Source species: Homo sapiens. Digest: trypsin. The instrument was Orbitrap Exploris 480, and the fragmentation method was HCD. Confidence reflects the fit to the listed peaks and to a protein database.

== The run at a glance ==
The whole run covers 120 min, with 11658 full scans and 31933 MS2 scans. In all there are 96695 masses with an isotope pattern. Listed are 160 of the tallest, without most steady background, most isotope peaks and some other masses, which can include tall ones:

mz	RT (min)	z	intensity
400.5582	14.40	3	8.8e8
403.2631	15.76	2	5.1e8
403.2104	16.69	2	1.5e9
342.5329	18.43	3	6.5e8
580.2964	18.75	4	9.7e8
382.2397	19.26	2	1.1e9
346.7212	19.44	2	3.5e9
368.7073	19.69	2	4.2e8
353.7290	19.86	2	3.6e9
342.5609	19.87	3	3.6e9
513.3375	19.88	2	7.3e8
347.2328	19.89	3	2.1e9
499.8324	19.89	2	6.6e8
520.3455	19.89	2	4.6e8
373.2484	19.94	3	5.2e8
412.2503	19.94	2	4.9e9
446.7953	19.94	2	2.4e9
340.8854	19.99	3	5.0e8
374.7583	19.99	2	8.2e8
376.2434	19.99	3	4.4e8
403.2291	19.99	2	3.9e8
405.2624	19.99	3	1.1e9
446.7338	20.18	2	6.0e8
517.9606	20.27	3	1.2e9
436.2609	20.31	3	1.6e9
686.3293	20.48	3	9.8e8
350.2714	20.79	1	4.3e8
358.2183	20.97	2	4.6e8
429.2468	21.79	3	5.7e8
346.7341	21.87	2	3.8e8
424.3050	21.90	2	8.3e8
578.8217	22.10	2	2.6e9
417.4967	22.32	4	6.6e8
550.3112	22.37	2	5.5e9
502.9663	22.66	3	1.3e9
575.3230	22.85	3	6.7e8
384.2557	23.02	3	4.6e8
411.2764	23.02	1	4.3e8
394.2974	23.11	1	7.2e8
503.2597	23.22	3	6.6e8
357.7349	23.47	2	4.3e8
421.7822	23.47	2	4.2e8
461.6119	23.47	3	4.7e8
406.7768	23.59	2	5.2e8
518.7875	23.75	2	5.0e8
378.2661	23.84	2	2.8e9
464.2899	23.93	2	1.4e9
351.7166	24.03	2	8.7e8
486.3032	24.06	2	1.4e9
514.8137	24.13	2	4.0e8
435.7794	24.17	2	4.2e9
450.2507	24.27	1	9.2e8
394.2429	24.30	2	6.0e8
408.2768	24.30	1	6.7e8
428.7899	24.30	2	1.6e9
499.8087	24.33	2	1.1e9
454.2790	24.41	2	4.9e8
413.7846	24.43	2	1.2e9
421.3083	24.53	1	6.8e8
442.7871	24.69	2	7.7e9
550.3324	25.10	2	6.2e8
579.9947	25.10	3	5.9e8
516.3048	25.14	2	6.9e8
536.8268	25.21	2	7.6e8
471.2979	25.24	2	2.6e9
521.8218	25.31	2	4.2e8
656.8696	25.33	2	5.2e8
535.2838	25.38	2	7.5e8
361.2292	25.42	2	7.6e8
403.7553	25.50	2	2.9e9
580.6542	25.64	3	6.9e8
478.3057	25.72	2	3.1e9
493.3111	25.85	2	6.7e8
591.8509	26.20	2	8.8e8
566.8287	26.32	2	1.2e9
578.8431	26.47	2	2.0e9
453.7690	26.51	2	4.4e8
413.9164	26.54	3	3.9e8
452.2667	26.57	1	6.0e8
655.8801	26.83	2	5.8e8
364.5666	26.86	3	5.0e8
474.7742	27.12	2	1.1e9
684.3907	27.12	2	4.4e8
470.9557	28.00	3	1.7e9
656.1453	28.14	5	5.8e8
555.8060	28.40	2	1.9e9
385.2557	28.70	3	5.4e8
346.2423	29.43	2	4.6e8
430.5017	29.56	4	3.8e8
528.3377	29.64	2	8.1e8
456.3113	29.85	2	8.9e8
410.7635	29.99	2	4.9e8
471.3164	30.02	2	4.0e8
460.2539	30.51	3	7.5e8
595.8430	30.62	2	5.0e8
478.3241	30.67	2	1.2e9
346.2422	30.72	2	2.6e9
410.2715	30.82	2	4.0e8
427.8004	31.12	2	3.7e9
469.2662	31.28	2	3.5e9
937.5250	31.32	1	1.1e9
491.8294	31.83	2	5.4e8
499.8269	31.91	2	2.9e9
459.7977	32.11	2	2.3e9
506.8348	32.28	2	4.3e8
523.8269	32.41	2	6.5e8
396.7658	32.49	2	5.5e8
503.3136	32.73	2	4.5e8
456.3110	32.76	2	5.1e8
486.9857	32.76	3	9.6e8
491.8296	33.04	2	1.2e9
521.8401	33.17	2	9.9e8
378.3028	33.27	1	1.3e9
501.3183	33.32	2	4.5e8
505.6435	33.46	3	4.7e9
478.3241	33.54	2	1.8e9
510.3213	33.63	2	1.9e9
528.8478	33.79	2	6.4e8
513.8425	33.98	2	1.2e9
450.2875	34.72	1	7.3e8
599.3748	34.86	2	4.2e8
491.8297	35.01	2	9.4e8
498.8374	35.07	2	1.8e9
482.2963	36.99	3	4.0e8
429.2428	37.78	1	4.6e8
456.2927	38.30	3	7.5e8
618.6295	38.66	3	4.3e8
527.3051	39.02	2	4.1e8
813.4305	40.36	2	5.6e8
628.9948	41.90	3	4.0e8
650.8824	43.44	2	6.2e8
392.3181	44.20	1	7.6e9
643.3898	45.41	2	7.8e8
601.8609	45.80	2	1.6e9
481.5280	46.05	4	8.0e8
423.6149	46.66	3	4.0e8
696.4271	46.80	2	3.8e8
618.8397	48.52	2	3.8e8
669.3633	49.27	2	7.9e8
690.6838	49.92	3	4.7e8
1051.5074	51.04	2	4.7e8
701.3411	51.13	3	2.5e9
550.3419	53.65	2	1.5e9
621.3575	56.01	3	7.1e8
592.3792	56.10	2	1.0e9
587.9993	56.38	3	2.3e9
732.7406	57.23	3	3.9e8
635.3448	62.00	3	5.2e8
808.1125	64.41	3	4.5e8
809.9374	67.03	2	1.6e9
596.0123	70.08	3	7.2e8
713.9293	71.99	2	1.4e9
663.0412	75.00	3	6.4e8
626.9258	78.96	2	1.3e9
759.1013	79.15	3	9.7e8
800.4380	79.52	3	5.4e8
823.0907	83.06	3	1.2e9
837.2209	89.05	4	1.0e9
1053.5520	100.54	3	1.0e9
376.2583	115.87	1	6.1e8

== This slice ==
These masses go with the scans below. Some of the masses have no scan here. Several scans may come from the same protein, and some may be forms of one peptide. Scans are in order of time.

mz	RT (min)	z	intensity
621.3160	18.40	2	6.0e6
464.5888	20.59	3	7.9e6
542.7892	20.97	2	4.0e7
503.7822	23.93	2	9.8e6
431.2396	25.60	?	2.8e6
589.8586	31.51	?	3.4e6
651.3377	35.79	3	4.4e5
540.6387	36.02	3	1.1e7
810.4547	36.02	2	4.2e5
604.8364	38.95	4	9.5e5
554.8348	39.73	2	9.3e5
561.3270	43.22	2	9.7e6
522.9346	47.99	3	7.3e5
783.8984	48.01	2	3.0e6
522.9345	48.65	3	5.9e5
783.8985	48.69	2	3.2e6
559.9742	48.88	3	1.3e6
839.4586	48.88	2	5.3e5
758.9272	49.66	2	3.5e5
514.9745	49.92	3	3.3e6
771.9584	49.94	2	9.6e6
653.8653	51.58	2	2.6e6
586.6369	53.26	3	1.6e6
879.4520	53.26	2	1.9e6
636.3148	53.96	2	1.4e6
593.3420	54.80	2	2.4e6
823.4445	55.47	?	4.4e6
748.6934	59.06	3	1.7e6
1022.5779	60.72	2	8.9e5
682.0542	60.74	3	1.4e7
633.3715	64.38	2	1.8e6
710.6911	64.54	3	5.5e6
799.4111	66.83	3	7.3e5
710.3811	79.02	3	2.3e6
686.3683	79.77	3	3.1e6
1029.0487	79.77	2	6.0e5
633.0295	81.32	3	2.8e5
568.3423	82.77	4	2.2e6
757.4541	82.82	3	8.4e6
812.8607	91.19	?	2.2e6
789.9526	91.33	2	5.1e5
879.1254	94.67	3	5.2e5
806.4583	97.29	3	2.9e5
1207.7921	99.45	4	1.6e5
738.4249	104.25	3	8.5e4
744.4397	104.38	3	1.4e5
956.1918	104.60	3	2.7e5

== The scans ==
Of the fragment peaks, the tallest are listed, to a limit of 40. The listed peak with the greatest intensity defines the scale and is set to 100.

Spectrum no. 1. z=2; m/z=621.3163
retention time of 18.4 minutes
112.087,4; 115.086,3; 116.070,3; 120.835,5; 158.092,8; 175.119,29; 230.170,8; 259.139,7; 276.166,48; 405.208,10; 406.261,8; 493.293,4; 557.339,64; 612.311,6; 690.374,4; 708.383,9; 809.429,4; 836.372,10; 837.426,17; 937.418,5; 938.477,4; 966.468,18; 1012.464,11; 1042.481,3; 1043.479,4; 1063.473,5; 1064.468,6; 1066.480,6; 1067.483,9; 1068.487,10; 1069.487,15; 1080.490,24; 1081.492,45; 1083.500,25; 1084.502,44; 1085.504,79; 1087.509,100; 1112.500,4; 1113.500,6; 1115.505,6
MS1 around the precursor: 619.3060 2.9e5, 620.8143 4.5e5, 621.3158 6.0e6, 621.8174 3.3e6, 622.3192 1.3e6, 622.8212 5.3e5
Proposed peptides: {"[+304.2071]-TSQSEETR": "99%"}
Matched peaks: 175.119: y1, 276.166: y2, 405.208: y3, 836.372: y7, 406.261: b1, 493.293: b2, 708.383: b4, 837.426: b5, 966.468: b6, 158.092: y1-17, 259.139: y2-17, 690.374: b4-18, 809.429: a5, 938.477: a6, 612.311: prec-18^2, 112.087: R-17 immonium

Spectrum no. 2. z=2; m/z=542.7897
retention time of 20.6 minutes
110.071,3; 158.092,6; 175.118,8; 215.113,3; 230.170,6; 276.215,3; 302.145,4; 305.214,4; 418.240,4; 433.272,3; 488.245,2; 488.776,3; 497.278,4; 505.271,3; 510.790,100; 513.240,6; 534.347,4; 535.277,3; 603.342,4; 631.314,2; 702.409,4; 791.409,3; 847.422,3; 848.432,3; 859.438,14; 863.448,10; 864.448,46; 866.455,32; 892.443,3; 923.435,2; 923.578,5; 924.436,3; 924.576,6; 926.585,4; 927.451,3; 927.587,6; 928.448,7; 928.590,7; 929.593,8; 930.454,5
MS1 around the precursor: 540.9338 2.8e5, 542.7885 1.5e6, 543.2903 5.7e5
Proposed peptides: {"[+304.2071]-GAM[+15.9949]SVSGR": "90%"}
Matched peaks: 175.118: y1, 418.240: y4, 505.271: y5, 433.272: b2, 158.092: y1-17, 215.113: y2-17, 302.145: y3-17, 488.245: y5-17, 603.342: b4-64, 702.409: b5-64, 892.443: b7-18, 510.790: prec-64^2, 305.214: intact tag

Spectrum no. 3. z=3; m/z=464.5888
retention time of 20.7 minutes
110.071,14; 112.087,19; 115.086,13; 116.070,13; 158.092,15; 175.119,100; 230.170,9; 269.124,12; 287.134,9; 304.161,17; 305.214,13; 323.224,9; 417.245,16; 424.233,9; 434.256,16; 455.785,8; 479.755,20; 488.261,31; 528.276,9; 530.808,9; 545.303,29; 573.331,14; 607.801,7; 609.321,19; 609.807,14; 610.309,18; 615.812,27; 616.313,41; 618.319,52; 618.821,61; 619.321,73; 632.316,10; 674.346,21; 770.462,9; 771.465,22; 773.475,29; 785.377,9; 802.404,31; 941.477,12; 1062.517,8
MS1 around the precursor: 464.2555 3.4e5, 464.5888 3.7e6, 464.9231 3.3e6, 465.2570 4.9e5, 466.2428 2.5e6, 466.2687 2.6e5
Proposed peptides: {"[+304.2071]-ERQEQLER": "99%"}
Matched peaks: 175.119: y1, 304.161: y2, 417.245: y3, 545.303: y4, 674.346: y5, 802.404: y6, 479.755: y7^2, 434.256: b1, 424.233: b4^2, 488.261: b5^2, 609.321: b7^2, 158.092: y1-17, 287.134: y2-17, 528.276: y4-17, 785.377: y6-17, 941.477: y7-17, 573.331: b2-17, 112.087: R-17 immonium, 305.214: intact tag

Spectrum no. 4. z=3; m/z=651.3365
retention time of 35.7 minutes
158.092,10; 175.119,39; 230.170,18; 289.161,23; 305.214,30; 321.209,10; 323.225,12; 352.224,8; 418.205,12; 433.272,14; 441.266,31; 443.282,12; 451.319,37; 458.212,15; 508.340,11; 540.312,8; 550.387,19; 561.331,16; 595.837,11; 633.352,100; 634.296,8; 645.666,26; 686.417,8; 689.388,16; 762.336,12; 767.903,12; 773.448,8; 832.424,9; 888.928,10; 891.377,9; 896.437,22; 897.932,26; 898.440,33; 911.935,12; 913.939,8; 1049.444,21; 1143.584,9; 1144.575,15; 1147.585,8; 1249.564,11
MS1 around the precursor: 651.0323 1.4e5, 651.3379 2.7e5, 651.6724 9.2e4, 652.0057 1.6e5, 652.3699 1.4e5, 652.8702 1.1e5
Proposed peptides: {"[+304.2071]-RLQ[+0.9840]SIGTENTEENR": "95%"}
Matched peaks: 175.119: y1, 289.161: y2, 418.205: y3, 762.336: y6, 891.377: y7, 1049.444: y9, 1249.564: y11, 352.224: b3^2, 595.837: b8^2, 767.903: b11^2, 832.424: b12^2, 158.092: y1-17, 686.417: b3-17, 773.448: b4-17, 645.666: prec-17^3, 305.214: intact tag

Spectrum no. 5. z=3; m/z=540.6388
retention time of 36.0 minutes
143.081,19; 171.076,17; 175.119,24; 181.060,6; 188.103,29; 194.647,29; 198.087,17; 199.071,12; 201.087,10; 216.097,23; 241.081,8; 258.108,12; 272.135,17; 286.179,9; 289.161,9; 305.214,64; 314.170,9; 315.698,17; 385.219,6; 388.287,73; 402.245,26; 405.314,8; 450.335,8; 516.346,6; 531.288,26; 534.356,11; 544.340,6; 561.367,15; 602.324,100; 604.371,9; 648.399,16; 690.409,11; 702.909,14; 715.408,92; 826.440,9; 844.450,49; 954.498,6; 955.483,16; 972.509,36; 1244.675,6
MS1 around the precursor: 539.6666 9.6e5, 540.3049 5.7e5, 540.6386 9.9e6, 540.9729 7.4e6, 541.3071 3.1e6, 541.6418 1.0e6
Proposed peptides: {"NTK[+304.2071]QEIAEINR": "99%"}
Matched peaks: 175.119: y1, 289.161: y2, 402.245: y3, 531.288: y4, 602.324: y5, 715.408: y6, 844.450: y7, 972.509: y8, 702.909: y9^2, 216.097: b2, 648.399: b3, 272.135: y2-17, 385.219: y3-17, 826.440: y7-18, 954.498: y8-18, 955.483: y8-17, 198.087: b2-18, 199.071: b2-17, 315.698: b3-18^2, 188.103: a2, 201.087: int AE, 258.108: int QE, 314.170: int EIA, 516.346: int TK[+304.2071]-18, 534.356: int TK[+304.2071], 561.367: int K[+304.2071]Q, 690.409: int K[+304.2071]QE, 305.214: intact tag

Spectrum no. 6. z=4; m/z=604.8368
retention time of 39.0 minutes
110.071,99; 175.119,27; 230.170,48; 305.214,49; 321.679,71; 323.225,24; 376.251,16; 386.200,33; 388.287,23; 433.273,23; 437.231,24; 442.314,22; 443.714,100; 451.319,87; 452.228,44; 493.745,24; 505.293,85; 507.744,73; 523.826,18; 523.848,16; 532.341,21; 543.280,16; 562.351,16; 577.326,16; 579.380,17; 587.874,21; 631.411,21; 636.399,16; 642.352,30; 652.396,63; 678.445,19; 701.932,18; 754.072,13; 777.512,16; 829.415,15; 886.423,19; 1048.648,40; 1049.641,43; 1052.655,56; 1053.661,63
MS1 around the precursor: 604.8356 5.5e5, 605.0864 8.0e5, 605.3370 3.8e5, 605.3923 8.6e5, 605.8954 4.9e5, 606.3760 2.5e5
Proposed peptides: {"[+304.2071]-AQ[+0.9840]HEDQVEQYK[+304.2071]K[+304.2071]": "99%"}
Matched peaks: 451.319: y1, 442.314: y2^2, 523.848: y3^2, 587.874: y4^2, 652.396: y5^2, 701.932: y6^2, 376.251: b1, 505.293: b2, 642.352: b3, 321.679: b3^2, 386.200: b4^2, 886.423: b5, 443.714: b5^2, 507.744: b6^2, 110.071: H immonium, 305.214: intact tag

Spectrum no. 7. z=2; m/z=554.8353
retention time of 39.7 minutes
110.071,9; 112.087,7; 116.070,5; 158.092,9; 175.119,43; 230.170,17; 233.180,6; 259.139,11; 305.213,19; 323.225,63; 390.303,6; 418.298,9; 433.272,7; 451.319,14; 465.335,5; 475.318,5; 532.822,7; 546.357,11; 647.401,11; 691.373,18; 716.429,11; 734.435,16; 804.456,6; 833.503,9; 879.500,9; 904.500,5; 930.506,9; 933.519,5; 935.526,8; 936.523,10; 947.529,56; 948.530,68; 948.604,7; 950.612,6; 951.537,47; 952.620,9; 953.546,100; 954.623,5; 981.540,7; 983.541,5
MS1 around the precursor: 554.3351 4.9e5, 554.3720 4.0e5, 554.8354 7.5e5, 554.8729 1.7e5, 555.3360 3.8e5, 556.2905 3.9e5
Proposed peptides: {"[+304.2071]-LGATSVTR": "99%"}
Matched peaks: 175.119: y1, 691.373: y7, 418.298: b1, 475.318: b2, 546.357: b3, 647.401: b4, 734.435: b5, 833.503: b6, 158.092: y1-17, 259.139: y2-17, 716.429: b5-18, 390.303: a1, 112.087: R-17 immonium, 305.213: intact tag

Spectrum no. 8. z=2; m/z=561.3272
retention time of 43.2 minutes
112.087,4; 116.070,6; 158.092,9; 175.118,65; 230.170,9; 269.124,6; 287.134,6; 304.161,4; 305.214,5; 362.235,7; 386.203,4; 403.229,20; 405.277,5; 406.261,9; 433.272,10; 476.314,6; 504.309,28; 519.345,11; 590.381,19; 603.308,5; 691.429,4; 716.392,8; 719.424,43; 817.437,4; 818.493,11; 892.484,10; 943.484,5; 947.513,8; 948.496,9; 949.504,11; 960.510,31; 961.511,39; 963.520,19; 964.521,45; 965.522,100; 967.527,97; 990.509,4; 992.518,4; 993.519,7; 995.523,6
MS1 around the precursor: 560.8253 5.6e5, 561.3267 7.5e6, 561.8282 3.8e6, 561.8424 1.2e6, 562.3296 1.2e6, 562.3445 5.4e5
Proposed peptides: {"[+304.2071]-TLAEVER": "99%"}
Matched peaks: 175.118: y1, 304.161: y2, 403.229: y3, 603.308: y5, 716.392: y6, 406.261: b1, 519.345: b2, 590.381: b3, 719.424: b4, 818.493: b5, 158.092: y1-17, 287.134: y2-17, 386.203: y3-17, 691.429: a4, 112.087: R-17 immonium, 305.214: intact tag

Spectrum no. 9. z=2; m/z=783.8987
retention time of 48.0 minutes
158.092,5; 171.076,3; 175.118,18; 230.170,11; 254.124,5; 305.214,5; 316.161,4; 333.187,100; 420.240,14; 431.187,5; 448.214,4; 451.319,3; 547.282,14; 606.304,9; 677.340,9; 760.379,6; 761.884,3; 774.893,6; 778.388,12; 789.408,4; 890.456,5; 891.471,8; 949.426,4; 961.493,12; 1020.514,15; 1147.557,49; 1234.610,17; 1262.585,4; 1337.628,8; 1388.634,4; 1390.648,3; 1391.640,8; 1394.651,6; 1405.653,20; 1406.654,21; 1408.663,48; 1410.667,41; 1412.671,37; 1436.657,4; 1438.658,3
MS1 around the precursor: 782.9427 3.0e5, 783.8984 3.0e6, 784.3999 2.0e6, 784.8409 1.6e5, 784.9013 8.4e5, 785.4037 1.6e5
Proposed peptides: {"[+304.2071]-DGEATLEVDGTR": "99%"}
Matched peaks: 175.118: y1, 333.187: y3, 448.214: y4, 547.282: y5, 789.408: y7, 890.456: y8, 961.493: y9, 1147.557: y11, 420.240: b1, 606.304: b3, 677.340: b4, 778.388: b5, 891.471: b6, 1020.514: b7, 1234.610: b9, 158.092: y1-17, 316.161: y3-17, 431.187: y4-17, 760.379: b5-18, 774.893: prec-18^2, 305.214: intact tag

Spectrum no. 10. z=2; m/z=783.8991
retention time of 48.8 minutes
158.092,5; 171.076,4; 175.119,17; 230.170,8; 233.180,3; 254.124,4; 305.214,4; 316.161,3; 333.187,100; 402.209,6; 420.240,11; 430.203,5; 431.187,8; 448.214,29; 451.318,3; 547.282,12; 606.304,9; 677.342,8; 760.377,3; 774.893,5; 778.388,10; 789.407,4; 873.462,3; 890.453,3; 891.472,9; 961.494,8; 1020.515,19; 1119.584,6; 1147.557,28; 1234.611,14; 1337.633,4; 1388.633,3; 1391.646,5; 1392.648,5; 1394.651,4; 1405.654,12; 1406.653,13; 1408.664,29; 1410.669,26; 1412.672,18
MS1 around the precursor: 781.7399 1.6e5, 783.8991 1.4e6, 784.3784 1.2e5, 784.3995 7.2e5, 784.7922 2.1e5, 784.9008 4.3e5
The same precursor as scan 9. The peaks in common include scan 9's y1, y3, y4, y5, y7, y8, y9 and y11.
Proposed peptides: {"[+304.2071]-DGEATLEVDGTR": "99%"}
Matched peaks: 175.119: y1, 333.187: y3, 448.214: y4, 547.282: y5, 789.407: y7, 890.453: y8, 961.494: y9, 1147.557: y11, 420.240: b1, 606.304: b3, 677.342: b4, 778.388: b5, 891.472: b6, 1020.515: b7, 1119.584: b8, 1234.611: b9, 158.092: y1-17, 316.161: y3-17, 430.203: y4-18, 431.187: y4-17, 760.377: b5-18, 873.462: b6-18, 774.893: prec-18^2, 305.214: intact tag

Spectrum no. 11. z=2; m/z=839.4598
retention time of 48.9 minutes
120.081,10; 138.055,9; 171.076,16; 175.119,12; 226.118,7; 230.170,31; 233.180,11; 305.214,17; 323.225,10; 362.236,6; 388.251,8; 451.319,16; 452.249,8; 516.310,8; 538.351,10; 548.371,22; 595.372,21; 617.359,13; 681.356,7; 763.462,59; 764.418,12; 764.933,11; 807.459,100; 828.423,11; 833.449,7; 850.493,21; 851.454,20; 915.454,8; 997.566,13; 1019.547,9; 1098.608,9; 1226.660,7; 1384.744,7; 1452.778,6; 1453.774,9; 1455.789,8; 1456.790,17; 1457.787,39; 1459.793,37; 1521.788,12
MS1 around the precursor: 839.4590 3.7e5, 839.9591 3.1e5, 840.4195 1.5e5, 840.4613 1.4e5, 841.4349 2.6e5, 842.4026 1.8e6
Proposed peptides: {"[+304.2071]-M[+15.9949]QTFSPAGSK[+304.2071]": "99%"}
Matched peaks: 451.319: y1, 538.351: y2, 595.372: y3, 763.462: y5, 850.493: y6, 997.566: y7, 1098.608: y8, 1226.660: y9, 452.249: b1, 681.356: b3, 828.423: b4, 915.454: b5, 516.310: b2-64, 617.359: b3-64, 851.454: b5-64, 1019.547: b7-64, 807.459: prec-64^2, 226.118: int PAG, 120.081: F immonium, 305.214: intact tag

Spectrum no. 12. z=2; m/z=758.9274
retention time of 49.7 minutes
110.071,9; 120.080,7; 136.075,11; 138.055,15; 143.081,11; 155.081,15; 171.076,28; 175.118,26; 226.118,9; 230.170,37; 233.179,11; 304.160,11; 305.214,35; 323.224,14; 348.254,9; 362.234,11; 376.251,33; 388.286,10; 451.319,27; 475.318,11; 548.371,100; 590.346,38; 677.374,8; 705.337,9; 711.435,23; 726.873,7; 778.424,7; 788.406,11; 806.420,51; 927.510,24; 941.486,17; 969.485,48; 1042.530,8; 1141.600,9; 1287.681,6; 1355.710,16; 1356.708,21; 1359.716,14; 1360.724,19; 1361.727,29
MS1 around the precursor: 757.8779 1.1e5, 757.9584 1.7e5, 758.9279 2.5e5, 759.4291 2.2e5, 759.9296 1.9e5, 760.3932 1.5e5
Proposed peptides: {"[+304.2071]-AVDSEYPK[+304.2071]": "99%"}
Matched peaks: 451.319: y1, 548.371: y2, 711.435: y3, 927.510: y5, 1042.530: y6, 1141.600: y7, 376.251: b1, 475.318: b2, 590.346: b3, 677.374: b4, 806.420: b5, 969.485: b6, 788.406: b5-18, 348.254: a1, 778.424: a5, 941.486: a6, 136.075: Y immonium, 305.214: intact tag

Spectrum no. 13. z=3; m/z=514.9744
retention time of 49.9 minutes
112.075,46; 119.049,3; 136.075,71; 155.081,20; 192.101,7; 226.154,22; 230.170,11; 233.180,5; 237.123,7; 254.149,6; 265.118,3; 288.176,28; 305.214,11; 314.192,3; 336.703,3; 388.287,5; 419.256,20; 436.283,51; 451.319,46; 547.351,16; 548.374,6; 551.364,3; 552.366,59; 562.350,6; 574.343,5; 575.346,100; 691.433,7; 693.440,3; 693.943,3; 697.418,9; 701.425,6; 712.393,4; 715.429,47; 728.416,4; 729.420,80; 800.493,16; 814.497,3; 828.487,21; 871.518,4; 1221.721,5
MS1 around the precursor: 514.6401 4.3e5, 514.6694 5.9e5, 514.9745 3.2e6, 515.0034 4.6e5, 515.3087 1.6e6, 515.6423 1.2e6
Proposed peptides: {"[+304.2071]-NRPGVYTK[+304.2071]": "90%"}
Matched peaks: 451.319: y1, 552.366: y2, 715.429: y3, 814.497: y4, 871.518: y5, 419.256: b1, 697.418: y3-18, 155.081: int PG, 237.123: int YT-28, 254.149: int PGV, 265.118: int YT, 136.075: Y immonium, 305.214: intact tag

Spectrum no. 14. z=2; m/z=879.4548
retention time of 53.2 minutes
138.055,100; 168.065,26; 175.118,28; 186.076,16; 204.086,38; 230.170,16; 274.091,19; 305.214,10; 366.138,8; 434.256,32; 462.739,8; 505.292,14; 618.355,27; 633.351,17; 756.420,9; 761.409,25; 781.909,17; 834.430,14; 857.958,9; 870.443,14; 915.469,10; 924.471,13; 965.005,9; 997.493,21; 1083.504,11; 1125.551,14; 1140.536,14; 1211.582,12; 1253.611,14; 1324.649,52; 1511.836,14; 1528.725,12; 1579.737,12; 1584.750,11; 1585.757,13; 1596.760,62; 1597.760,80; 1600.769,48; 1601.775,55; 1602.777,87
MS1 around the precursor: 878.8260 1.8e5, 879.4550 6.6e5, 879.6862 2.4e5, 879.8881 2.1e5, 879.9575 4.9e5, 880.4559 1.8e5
Proposed peptides: {"[+304.2071]-EAQQYSEALASTR": "99%"}
Matched peaks: 175.118: y1, 618.355: y6, 834.430: y8, 997.493: y9, 1125.551: y10, 1253.611: y11, 434.256: b1, 505.292: b2, 633.351: b3, 761.409: b4, 924.471: b5, 1140.536: b7, 1211.582: b8, 870.443: prec-18^2, 305.214: intact tag

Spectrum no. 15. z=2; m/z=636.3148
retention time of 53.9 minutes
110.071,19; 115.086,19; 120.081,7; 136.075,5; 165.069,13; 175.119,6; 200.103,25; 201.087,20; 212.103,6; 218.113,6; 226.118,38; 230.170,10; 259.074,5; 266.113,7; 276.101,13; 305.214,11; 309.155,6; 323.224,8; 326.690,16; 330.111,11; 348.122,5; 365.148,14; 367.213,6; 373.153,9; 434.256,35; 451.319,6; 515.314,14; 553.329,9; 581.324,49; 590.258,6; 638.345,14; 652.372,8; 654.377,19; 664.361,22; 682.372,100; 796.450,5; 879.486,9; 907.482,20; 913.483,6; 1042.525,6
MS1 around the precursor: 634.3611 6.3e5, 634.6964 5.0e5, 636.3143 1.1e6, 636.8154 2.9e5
Proposed peptides: {"[+304.2071]-EFTPQM[+15.9949]QA": "99%"}
Matched peaks: 218.113: y2, 365.148: y3, 590.258: y5, 434.256: b1, 581.324: b2, 682.372: b3, 907.482: b5, 200.103: y2-18, 201.087: y2-17, 348.122: y3-17, 664.361: b3-18, 553.329: a2, 654.377: a3, 879.486: a5, 226.118: int PQ, 276.101: int QM[+15.9949], 373.153: int PQM[+15.9949], 120.081: F immonium, 305.214: intact tag

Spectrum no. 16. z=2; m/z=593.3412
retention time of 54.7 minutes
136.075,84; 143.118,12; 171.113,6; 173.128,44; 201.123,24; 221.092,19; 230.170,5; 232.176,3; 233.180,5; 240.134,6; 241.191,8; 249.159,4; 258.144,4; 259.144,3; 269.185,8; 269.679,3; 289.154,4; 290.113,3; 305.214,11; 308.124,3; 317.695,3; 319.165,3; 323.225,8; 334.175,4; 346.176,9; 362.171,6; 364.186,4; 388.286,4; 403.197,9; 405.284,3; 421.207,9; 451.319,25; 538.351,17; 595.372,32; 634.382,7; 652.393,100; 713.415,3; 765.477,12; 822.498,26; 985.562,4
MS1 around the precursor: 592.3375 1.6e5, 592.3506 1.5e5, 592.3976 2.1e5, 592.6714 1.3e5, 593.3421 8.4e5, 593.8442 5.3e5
Proposed peptides: {"SLYGLGGSK[+304.2071]": "99%"}
Matched peaks: 451.319: y1, 538.351: y2, 595.372: y3, 652.393: y4, 765.477: y5, 822.498: y6, 985.562: y7, 201.123: b2, 364.186: b3, 421.207: b4, 634.382: y4-18, 317.695: y4-18^2, 346.176: b3-18, 403.197: b4-18, 173.128: a2, 143.118: int GL-28, 171.113: int GL, 221.092: int YG, 334.175: int LYG, 136.075: Y immonium, 305.214: intact tag

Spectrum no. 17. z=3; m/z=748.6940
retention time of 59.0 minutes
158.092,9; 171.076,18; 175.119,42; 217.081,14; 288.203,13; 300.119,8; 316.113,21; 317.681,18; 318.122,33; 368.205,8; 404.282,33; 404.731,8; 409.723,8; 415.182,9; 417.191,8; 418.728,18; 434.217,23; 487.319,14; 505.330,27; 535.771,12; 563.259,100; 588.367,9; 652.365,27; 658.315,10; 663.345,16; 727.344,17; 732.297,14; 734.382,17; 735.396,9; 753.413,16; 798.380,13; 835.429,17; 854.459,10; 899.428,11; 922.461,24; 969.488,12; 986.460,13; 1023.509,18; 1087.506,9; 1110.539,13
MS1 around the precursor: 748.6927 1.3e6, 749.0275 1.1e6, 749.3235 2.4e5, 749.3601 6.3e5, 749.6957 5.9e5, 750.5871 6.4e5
Proposed peptides: {"[+304.2071]-VTM[+15.9949]TTDTSTSTAYM[+15.9949]ELR": "99%"}
Matched peaks: 175.119: y1, 288.203: y2, 727.344: y5, 798.380: y6, 899.428: y7, 986.460: y8, 1087.506: y9, 404.282: b1, 505.330: b2, 652.365: b3, 753.413: b4, 854.459: b5, 969.488: b6, 158.092: y1-17, 663.345: y5-64, 734.382: y6-64, 835.429: y7-64, 922.461: y8-64, 1023.509: y9-64, 1110.539: y10-64, 487.319: b2-18, 588.367: b3-64, 735.396: b4-18

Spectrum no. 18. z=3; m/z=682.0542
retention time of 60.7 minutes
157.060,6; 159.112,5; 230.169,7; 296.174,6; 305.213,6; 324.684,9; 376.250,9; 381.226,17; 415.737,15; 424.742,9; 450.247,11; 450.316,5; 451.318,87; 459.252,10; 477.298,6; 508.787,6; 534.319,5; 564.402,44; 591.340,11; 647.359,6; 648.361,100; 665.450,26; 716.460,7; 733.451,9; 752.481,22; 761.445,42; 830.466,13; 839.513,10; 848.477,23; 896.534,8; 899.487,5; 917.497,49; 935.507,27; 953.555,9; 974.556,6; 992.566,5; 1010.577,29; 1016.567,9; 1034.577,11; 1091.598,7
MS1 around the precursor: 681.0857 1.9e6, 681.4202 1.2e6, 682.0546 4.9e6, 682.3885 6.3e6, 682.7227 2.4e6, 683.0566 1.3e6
Proposed peptides: {"[+304.2071]-ATGGGLSSVGGGSSTIK[+304.2071]": "99%"}
Matched peaks: 451.318: y1, 564.402: y2, 665.450: y3, 752.481: y4, 839.513: y5, 896.534: y6, 953.555: y7, 1010.577: y8, 376.250: b1, 477.298: b2, 534.319: b3, 591.340: b4, 648.361: b5, 761.445: b6, 848.477: b7, 935.507: b8, 1034.577: b9, 1091.598: b10, 992.566: y8-18, 830.466: b7-18, 917.497: b8-18, 1016.567: b9-18, 733.451: a6, 305.213: intact tag

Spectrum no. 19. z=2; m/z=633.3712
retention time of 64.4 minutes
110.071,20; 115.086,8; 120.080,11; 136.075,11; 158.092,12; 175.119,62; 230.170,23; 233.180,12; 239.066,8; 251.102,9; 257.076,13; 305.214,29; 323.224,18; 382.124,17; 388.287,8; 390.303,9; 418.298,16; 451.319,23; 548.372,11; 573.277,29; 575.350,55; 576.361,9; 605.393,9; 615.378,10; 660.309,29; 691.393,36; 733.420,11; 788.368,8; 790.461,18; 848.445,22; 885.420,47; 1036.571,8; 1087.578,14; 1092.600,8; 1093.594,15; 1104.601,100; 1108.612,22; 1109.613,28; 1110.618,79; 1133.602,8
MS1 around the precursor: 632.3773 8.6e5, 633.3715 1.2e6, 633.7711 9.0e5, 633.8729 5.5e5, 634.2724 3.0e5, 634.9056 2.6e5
Proposed peptides: {"[+304.2071]-IGTDVLSTR": "99%"}
Matched peaks: 175.119: y1, 575.350: y5, 848.445: y8, 418.298: b1, 576.361: b3, 691.393: b4, 790.461: b5, 158.092: y1-17, 390.303: a1, 548.372: a3, 305.214: intact tag

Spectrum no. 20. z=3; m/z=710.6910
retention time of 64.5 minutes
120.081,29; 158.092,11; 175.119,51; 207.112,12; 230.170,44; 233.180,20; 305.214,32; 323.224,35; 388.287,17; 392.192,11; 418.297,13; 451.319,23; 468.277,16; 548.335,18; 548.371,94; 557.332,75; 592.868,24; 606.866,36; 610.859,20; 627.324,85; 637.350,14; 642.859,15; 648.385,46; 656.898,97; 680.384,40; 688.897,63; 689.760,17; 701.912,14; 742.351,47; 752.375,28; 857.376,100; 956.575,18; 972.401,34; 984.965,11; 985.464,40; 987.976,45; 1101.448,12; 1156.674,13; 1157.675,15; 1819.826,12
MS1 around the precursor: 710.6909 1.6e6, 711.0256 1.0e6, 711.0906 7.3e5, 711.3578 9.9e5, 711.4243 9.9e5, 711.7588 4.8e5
Proposed peptides: {"[+304.2071]-YK[+304.2071]EEN[+0.9840]DDFASFR": "99%"}
Matched peaks: 175.119: y1, 627.324: y5, 742.351: y6, 857.376: y7, 972.401: y8, 1101.448: y9, 468.277: b1, 637.350: b5^2, 752.375: b7^2, 158.092: y1-17, 392.192: y3-17, 120.081: F immonium, 305.214: intact tag

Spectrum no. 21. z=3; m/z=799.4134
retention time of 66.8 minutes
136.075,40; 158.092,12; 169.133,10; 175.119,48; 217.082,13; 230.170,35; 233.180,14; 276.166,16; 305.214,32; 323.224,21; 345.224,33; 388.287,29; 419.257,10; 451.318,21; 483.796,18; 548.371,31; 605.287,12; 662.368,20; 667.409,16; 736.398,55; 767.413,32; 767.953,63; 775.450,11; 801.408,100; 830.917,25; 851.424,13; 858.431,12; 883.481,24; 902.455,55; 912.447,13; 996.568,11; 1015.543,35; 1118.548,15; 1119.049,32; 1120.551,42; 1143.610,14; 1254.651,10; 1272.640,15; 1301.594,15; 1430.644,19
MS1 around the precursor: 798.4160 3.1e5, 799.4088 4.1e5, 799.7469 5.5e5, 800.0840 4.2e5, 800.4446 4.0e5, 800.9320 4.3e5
Proposed peptides: {"[+304.2071]-NK[+304.2071]DQ[+0.9840]GTYEDYVEGLR": "98%"}
Matched peaks: 175.119: y1, 345.224: y3, 736.398: y6, 851.424: y7, 1301.594: y11, 1430.644: y12, 419.257: b1, 483.796: b3^2, 830.917: b9^2, 912.447: b10^2, 158.092: y1-17, 136.075: Y immonium, 305.214: intact tag

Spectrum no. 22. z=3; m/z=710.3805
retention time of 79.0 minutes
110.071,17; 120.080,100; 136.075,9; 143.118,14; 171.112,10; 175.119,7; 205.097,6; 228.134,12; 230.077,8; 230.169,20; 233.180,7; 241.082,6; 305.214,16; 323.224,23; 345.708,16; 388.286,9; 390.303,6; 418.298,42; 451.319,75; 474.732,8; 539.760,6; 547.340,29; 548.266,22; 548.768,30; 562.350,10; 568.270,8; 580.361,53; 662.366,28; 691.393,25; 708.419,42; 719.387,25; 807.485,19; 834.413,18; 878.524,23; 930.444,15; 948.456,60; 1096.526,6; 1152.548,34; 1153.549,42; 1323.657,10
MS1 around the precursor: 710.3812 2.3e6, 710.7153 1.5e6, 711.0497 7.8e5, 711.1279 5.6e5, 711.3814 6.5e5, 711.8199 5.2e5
Proposed peptides: {"[+304.2071]-IEDGN[+0.9840]NFGVAVQEK[+304.2071]": "95%"}
Matched peaks: 451.319: y1, 580.361: y2, 708.419: y3, 807.485: y4, 878.524: y5, 418.298: b1, 547.340: b2, 662.366: b3, 719.387: b4, 834.413: b5, 948.456: b6, 1152.548: b8, 562.350: y2-18, 691.393: y3-17, 345.708: y3-18^2, 930.444: b6-18, 390.303: a1, 143.118: int VA-28, 171.112: int VA, 205.097: int FG, 228.134: int VQ, 230.077: int N[+0.9840]N, 120.080: F immonium, 305.214: intact tag, 1153.549: b8 iso1

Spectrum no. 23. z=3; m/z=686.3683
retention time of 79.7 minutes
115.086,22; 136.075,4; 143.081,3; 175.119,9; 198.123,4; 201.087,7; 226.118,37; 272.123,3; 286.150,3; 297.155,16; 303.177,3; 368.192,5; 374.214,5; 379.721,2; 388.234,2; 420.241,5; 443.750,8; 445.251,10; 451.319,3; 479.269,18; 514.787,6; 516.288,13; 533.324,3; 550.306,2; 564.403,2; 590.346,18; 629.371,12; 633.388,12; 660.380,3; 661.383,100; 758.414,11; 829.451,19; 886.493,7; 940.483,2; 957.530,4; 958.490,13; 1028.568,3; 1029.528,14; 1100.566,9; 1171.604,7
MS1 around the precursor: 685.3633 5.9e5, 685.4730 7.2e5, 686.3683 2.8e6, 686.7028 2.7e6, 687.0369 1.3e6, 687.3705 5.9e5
Proposed peptides: {"[+304.2071]-DLGAPQAAAEAELAAAQR": "99%"}
Matched peaks: 175.119: y1, 303.177: y2, 374.214: y3, 445.251: y4, 516.288: y5, 629.371: y6, 758.414: y7, 829.451: y8, 958.490: y9, 1029.528: y10, 1100.566: y11, 1171.604: y12, 420.241: b1, 533.324: b2, 590.346: b3, 661.383: b4, 886.493: b6, 957.530: b7, 1028.568: b8, 286.150: y2-17, 940.483: y9-18, 633.388: a4, 115.086: int AA-28, 143.081: int AA, 198.123: int PQ-28, 201.087: int AE, 226.118: int PQ, 272.123: int AAE, 297.155: int APQ, 368.192: int APQA

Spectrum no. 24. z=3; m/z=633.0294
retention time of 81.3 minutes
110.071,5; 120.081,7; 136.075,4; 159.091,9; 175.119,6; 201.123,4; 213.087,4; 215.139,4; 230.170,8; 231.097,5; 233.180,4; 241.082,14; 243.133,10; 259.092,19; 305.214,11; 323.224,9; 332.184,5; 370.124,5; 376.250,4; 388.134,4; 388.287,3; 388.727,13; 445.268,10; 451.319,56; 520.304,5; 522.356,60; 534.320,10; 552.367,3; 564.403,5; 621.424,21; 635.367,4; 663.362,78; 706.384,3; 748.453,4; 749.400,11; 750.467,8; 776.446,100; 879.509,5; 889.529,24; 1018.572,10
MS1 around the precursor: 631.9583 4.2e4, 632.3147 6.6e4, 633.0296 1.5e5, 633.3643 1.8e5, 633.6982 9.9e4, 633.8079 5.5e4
Proposed peptides: {"[+304.2071]-ASAELIEEEVAK[+304.2071]": "99%"}
Matched peaks: 451.319: y1, 522.356: y2, 621.424: y3, 750.467: y4, 879.509: y5, 376.250: b1, 534.320: b3, 663.362: b4, 776.446: b5, 889.529: b6, 1018.572: b7, 445.268: b2-18, 635.367: a4, 748.453: a5, 215.139: int EL-28, 231.097: int EE-28, 241.082: int EE-18, 243.133: int EL, 259.092: int EE, 370.124: int EEE-18, 388.134: int EEE, 305.214: intact tag

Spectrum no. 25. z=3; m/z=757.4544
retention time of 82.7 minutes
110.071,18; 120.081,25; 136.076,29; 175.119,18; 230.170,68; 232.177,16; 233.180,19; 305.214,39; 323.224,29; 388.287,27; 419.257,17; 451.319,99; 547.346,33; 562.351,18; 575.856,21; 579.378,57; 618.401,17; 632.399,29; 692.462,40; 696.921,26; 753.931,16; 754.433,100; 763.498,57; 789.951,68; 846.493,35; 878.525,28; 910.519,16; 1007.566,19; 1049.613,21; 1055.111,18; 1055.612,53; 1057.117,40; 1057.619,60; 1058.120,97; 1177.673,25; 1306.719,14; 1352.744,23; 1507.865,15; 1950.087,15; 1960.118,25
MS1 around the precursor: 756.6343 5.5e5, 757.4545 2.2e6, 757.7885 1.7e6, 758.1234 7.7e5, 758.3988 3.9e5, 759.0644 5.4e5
Proposed peptides: {"[+304.2071]-NK[+304.2071]LEGLEDALQK[+304.2071]": "99%"}
Matched peaks: 451.319: y1, 579.378: y2, 692.462: y3, 763.498: y4, 878.525: y5, 1007.566: y6, 1177.673: y8, 1306.719: y9, 419.257: b1, 547.346: b4^2, 575.856: b5^2, 632.399: b6^2, 696.921: b7^2, 1507.865: b8, 754.433: b8^2, 789.951: b9^2, 846.493: b10^2, 910.519: b11^2, 562.351: y2-17, 305.214: intact tag

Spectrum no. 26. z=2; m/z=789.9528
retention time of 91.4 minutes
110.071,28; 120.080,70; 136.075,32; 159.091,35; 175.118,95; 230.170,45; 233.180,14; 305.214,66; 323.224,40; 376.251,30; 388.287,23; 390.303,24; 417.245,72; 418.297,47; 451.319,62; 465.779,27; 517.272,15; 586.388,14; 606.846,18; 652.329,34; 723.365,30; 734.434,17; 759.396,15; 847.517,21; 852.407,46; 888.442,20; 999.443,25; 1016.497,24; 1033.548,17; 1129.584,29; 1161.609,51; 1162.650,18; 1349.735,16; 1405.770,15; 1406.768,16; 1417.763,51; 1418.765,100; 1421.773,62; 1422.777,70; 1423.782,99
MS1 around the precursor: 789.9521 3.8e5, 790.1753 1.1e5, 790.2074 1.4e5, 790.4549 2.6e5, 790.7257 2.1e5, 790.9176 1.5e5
Proposed peptides: {"[+304.2071]-IGASTLLSDIER": "99%"}
Matched peaks: 175.118: y1, 417.245: y3, 1033.548: y9, 1161.609: y11, 418.297: b1, 734.434: b5, 847.517: b6, 1162.650: b9, 390.303: a1, 305.214: intact tag

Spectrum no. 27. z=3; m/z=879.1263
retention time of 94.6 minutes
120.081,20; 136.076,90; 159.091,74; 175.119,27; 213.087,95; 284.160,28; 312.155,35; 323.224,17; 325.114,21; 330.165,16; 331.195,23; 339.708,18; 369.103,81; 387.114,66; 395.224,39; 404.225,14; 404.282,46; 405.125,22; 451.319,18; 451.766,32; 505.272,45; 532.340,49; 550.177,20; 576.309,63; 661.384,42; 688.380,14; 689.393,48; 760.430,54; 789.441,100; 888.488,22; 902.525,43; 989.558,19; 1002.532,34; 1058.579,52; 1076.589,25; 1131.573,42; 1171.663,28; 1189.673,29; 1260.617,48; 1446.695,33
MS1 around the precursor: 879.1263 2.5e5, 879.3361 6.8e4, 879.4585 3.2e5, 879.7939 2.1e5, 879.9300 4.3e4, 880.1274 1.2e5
Proposed peptides: {"[+304.2071]-VQEQLSSLWEENQALATQTR": "99%"}
Matched peaks: 175.119: y1, 404.225: y3, 505.272: y4, 576.309: y5, 689.393: y6, 760.430: y7, 888.488: y8, 1002.532: y9, 1131.573: y10, 1260.617: y11, 1446.695: y12, 404.282: b1, 532.340: b2, 661.384: b3, 789.441: b4, 902.525: b5, 989.558: b6, 1076.589: b7, 1189.673: b8, 1058.579: b7-18, 1171.663: b8-18, 159.091: W immonium

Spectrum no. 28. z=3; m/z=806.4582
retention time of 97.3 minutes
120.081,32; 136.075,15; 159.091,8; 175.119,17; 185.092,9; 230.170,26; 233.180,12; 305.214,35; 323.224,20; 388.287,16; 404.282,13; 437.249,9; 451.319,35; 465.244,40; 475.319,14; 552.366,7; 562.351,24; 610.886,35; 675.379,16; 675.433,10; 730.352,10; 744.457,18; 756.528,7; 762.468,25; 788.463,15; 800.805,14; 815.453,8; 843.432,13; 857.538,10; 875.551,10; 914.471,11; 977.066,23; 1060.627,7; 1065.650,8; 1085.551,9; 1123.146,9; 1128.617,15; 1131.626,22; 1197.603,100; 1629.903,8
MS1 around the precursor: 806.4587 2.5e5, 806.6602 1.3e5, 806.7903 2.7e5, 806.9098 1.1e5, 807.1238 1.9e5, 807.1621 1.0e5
Proposed peptides: {"[+304.2071]-C[+57.0215]PLLK[+304.2071]PWALTFSYGR": "99%"}
Matched peaks: 175.119: y1, 730.352: y6, 843.432: y7, 914.471: y8, 1197.603: y10, 1629.903: y11, 815.453: y11^2, 977.066: y14^2, 465.244: b1, 675.379: b3, 788.463: b4, 610.886: b5^2, 437.249: a1, 756.528: int PLLK[+304.2071], 120.081: F immonium, 136.075: Y immonium, 159.091: W immonium, 305.214: intact tag

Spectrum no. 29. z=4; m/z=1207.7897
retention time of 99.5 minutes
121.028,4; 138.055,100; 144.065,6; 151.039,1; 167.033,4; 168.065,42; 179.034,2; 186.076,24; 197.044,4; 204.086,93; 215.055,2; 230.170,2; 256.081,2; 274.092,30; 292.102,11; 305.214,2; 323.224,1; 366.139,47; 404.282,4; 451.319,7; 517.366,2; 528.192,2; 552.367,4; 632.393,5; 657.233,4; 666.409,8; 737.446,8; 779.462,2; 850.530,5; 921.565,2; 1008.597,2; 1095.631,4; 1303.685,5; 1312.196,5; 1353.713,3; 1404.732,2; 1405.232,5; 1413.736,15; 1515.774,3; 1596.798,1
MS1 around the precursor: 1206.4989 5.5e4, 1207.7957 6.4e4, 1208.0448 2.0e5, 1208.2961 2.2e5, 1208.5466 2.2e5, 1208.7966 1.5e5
Proposed peptides: {"[+304.2071]-VIDFN[+2204.7724]C[+57.0215]TTSSVSSALANTK[+304.2071]": "90%"}
Matched peaks: 451.319: y1, 552.367: y2, 666.409: y3, 737.446: y4, 850.530: y5, 921.565: y6, 1008.597: y7, 1095.631: y8, 404.282: b1, 517.366: b2, 632.393: b3, 779.462: b4, 138.055: oxonium HexNAc fragment, 144.065: oxonium HexNAc fragment, 168.065: oxonium HexNAc-2H2O, 186.076: oxonium HexNAc-H2O, 204.086: oxonium HexNAc, 274.092: oxonium NeuAc-H2O, 292.102: oxonium NeuAc, 366.139: oxonium HexHexNAc, 528.192: oxonium Hex2HexNAc, 657.233: oxonium HexHexNAcNeuAc, 1312.196: Y0^2, 1413.736: Y1^2, 305.214: intact tag

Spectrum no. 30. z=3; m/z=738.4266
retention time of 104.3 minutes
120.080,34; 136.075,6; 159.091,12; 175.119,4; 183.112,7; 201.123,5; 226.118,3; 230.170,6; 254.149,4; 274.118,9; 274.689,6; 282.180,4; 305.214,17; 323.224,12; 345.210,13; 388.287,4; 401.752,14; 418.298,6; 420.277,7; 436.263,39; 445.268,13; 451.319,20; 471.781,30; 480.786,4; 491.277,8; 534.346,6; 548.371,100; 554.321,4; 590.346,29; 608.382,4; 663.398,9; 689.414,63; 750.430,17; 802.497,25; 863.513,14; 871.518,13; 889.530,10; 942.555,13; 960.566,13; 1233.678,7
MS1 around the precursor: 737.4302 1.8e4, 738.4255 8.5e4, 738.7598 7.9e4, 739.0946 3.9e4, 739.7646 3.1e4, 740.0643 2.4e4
Proposed peptides: {"[+304.2071]-ADVVISAFGSVLSDPK[+304.2071]": "99%"}
Matched peaks: 451.319: y1, 548.371: y2, 274.689: y2^2, 663.398: y3, 750.430: y4, 863.513: y5, 491.277: b2, 590.346: b3, 689.414: b4, 802.497: b5, 889.530: b6, 960.566: b7, 871.518: b6-18, 942.555: b7-18, 1233.678: b10-18, 183.112: int IS-18, 201.123: int IS, 120.080: F immonium, 305.214: intact tag

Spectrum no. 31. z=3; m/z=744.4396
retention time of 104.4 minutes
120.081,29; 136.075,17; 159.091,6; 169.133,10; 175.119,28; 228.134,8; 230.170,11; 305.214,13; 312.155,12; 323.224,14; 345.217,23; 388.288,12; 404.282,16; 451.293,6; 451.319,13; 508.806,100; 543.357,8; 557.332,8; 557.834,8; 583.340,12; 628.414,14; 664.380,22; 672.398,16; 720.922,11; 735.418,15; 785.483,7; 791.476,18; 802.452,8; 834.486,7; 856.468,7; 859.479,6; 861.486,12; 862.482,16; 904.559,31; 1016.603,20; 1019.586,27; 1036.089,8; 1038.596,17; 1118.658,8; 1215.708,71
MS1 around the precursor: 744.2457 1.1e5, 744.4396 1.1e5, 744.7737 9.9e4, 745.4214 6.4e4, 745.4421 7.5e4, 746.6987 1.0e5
Proposed peptides: {"[+304.2071]-RVEIVDPVDIYLNLLR": "98%"}
Matched peaks: 175.119: y1, 628.414: y5, 791.476: y6, 904.559: y7, 1019.586: y8, 1118.658: y9, 1215.708: y10, 345.217: b3^2, 451.293: b5^2, 1016.603: b6, 508.806: b6^2, 557.332: b7^2, 664.380: b9^2, 720.922: b10^2, 802.452: b11^2, 543.357: b2-17, 672.398: b3-17, 785.483: b4-17, 228.134: int LN, 312.155: int VDP, 136.075: Y immonium, 305.214: intact tag, 557.834: b7^2 iso1

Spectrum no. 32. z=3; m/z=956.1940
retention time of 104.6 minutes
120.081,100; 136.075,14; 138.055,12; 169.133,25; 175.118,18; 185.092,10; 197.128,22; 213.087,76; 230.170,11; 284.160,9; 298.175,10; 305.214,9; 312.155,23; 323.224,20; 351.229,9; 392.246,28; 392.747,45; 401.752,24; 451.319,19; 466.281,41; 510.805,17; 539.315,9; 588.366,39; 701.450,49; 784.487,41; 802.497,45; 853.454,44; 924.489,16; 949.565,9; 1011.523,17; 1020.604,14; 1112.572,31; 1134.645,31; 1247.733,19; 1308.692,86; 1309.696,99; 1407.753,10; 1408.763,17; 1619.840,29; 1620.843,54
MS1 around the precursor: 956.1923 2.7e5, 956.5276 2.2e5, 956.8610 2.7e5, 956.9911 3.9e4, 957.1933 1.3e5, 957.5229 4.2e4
Proposed peptides: {"[+304.2071]-SPVLTFAGGLPDVPVTSAPVTAFYR": "99%"}
Matched peaks: 175.118: y1, 853.454: y7, 924.489: y8, 1011.523: y9, 1112.572: y10, 1308.692: y12, 1407.753: y13, 1619.840: y15, 392.246: b1, 588.366: b3, 701.450: b4, 802.497: b5, 949.565: b6, 1020.604: b7, 1134.645: b9, 1247.733: b10, 784.487: b5-18, 169.133: int PV-28, 185.092: int PD-28, 197.128: int PV, 213.087: int PD, 298.175: int PVT, 312.155: int PDV, 120.081: F immonium, 136.075: Y immonium, 305.214: intact tag, 1309.696: y12 iso1, 1408.763: y13 iso1, 1620.843: y15 iso1

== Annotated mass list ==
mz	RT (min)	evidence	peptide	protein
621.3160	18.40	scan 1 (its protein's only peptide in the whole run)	[+304.2071]-TSQSEETR	CAMK2G (or a close relative) (rests on one peptide)
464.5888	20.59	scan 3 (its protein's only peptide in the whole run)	[+304.2071]-ERQEQLER	ENAH (rests on one peptide)
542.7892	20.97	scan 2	[+304.2071]-GAM[+15.9949]SVSGR	LAMA5
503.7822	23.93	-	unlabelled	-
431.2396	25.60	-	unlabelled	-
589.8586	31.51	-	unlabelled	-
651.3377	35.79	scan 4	[+304.2071]-RLQ[+0.9840]SIGTENTEENR	ALDOA
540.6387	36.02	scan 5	NTK[+304.2071]QEIAEINR	KRT6B (or a close relative), a contaminant
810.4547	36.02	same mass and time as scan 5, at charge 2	NTK[+304.2071]QEIAEINR	KRT6B (or a close relative), a contaminant
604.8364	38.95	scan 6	[+304.2071]-AQ[+0.9840]HEDQVEQYK[+304.2071]K[+304.2071]	LMNA
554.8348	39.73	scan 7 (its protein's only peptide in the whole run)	[+304.2071]-LGATSVTR	GIMAP1 (rests on one peptide)
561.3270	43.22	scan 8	[+304.2071]-TLAEVER	LAMA5 (or a close relative)
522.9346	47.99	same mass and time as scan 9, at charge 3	[+304.2071]-DGEATLEVDGTR	GAS6
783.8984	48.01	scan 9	[+304.2071]-DGEATLEVDGTR	GAS6
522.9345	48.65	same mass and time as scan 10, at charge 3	[+304.2071]-DGEATLEVDGTR	GAS6
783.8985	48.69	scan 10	[+304.2071]-DGEATLEVDGTR	GAS6
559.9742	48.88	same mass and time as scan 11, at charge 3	[+304.2071]-M[+15.9949]QTFSPAGSK[+304.2071]	LAMA5
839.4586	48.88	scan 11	[+304.2071]-M[+15.9949]QTFSPAGSK[+304.2071]	LAMA5
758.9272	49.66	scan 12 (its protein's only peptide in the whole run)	[+304.2071]-AVDSEYPK[+304.2071]	MMP14 (rests on one peptide)
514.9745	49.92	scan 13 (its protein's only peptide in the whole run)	[+304.2071]-NRPGVYTK[+304.2071]	PRSS2 (or a close relative) (rests on one peptide)
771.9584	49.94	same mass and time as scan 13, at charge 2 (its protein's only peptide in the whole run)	[+304.2071]-NRPGVYTK[+304.2071]	PRSS2 (or a close relative) (rests on one peptide)
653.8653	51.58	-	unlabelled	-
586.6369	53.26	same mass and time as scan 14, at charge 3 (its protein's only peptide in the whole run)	[+304.2071]-EAQQYSEALASTR	GLIPR2 (rests on one peptide)
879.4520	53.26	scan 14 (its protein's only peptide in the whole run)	[+304.2071]-EAQQYSEALASTR	GLIPR2 (rests on one peptide)
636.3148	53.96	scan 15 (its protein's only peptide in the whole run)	[+304.2071]-EFTPQM[+15.9949]QA	HBD (or a close relative) (rests on one peptide)
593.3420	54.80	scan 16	SLYGLGGSK[+304.2071]	KRT6B (or a close relative), a contaminant
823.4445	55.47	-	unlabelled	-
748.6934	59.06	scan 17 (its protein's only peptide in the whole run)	[+304.2071]-VTM[+15.9949]TTDTSTSTAYM[+15.9949]ELR	IGHV1-18 (rests on one peptide)
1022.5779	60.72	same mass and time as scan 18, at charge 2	[+304.2071]-ATGGGLSSVGGGSSTIK[+304.2071]	KRT6B (or a close relative), a contaminant
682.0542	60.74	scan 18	[+304.2071]-ATGGGLSSVGGGSSTIK[+304.2071]	KRT6B (or a close relative), a contaminant
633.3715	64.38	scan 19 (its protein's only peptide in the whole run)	[+304.2071]-IGTDVLSTR	CPA3 (rests on one peptide)
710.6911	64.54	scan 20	[+304.2071]-YK[+304.2071]EEN[+0.9840]DDFASFR	HRG
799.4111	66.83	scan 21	[+304.2071]-NK[+304.2071]DQ[+0.9840]GTYEDYVEGLR	MYL6
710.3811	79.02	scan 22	[+304.2071]-IEDGN[+0.9840]NFGVAVQEK[+304.2071]	PSME1
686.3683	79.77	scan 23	[+304.2071]-DLGAPQAAAEAELAAAQR	LAMA5
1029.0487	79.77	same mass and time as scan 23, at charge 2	[+304.2071]-DLGAPQAAAEAELAAAQR	LAMA5
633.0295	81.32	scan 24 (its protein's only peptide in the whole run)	[+304.2071]-ASAELIEEEVAK[+304.2071]	HARS1 (rests on one peptide)
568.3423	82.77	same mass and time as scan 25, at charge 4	[+304.2071]-NK[+304.2071]LEGLEDALQK[+304.2071]	KRT6B (or a close relative), a contaminant
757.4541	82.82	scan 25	[+304.2071]-NK[+304.2071]LEGLEDALQK[+304.2071]	KRT6B (or a close relative), a contaminant
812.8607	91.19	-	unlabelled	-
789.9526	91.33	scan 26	[+304.2071]-IGASTLLSDIER	DERA
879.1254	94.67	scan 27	[+304.2071]-VQEQLSSLWEENQALATQTR	LAMA5
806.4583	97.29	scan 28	[+304.2071]-C[+57.0215]PLLK[+304.2071]PWALTFSYGR	ALDOA
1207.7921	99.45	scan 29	[+304.2071]-VIDFN[+2204.7724]C[+57.0215]TTSSVSSALANTK[+304.2071]	HRG
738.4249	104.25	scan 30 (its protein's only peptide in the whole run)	[+304.2071]-ADVVISAFGSVLSDPK[+304.2071]	DPYD (rests on one peptide)
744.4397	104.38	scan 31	[+304.2071]-RVEIVDPVDIYLNLLR	PGM5
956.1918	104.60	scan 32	[+304.2071]-SPVLTFAGGLPDVPVTSAPVTAFYR	GAS6

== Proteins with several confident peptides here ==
- Scans 2, 8, 11, 23 and 27: 5 peptides of Laminin subunit alpha-5 (LAMA5, O15230). These scans cover residues 938-945, 2315-2321, 2330-2347, 2352-2371 and 2472-2481 of its 3695 residues. 1 of the peptides could also come from a close relative.
- Scans 4 and 28: 2 peptides of Fructose-bisphosphate aldolase A (ALDOA, P04075). These scans cover residues 43-56 and 290-304 of its 364 residues.
- Scans 5, 16, 18 and 25: 4 peptides of Keratin, type II cytoskeletal 6B (KRT6B, P04259), a common contaminant. These scans cover residues 60-68, 376-386, 425-436 and 534-550 of its 564 residues. 3 of the peptides could also come from a close relative.
- Scans 9, 10 and 32: 2 peptides of Growth arrest-specific protein 6 (GAS6, Q14393). These scans cover residues 583-594 and 617-641 of its 678 residues.
- Scans 20 and 29: 2 peptides of Histidine-rich glycoprotein (HRG, P04196). These scans cover residues 121-139 and 165-176 of its 525 residues.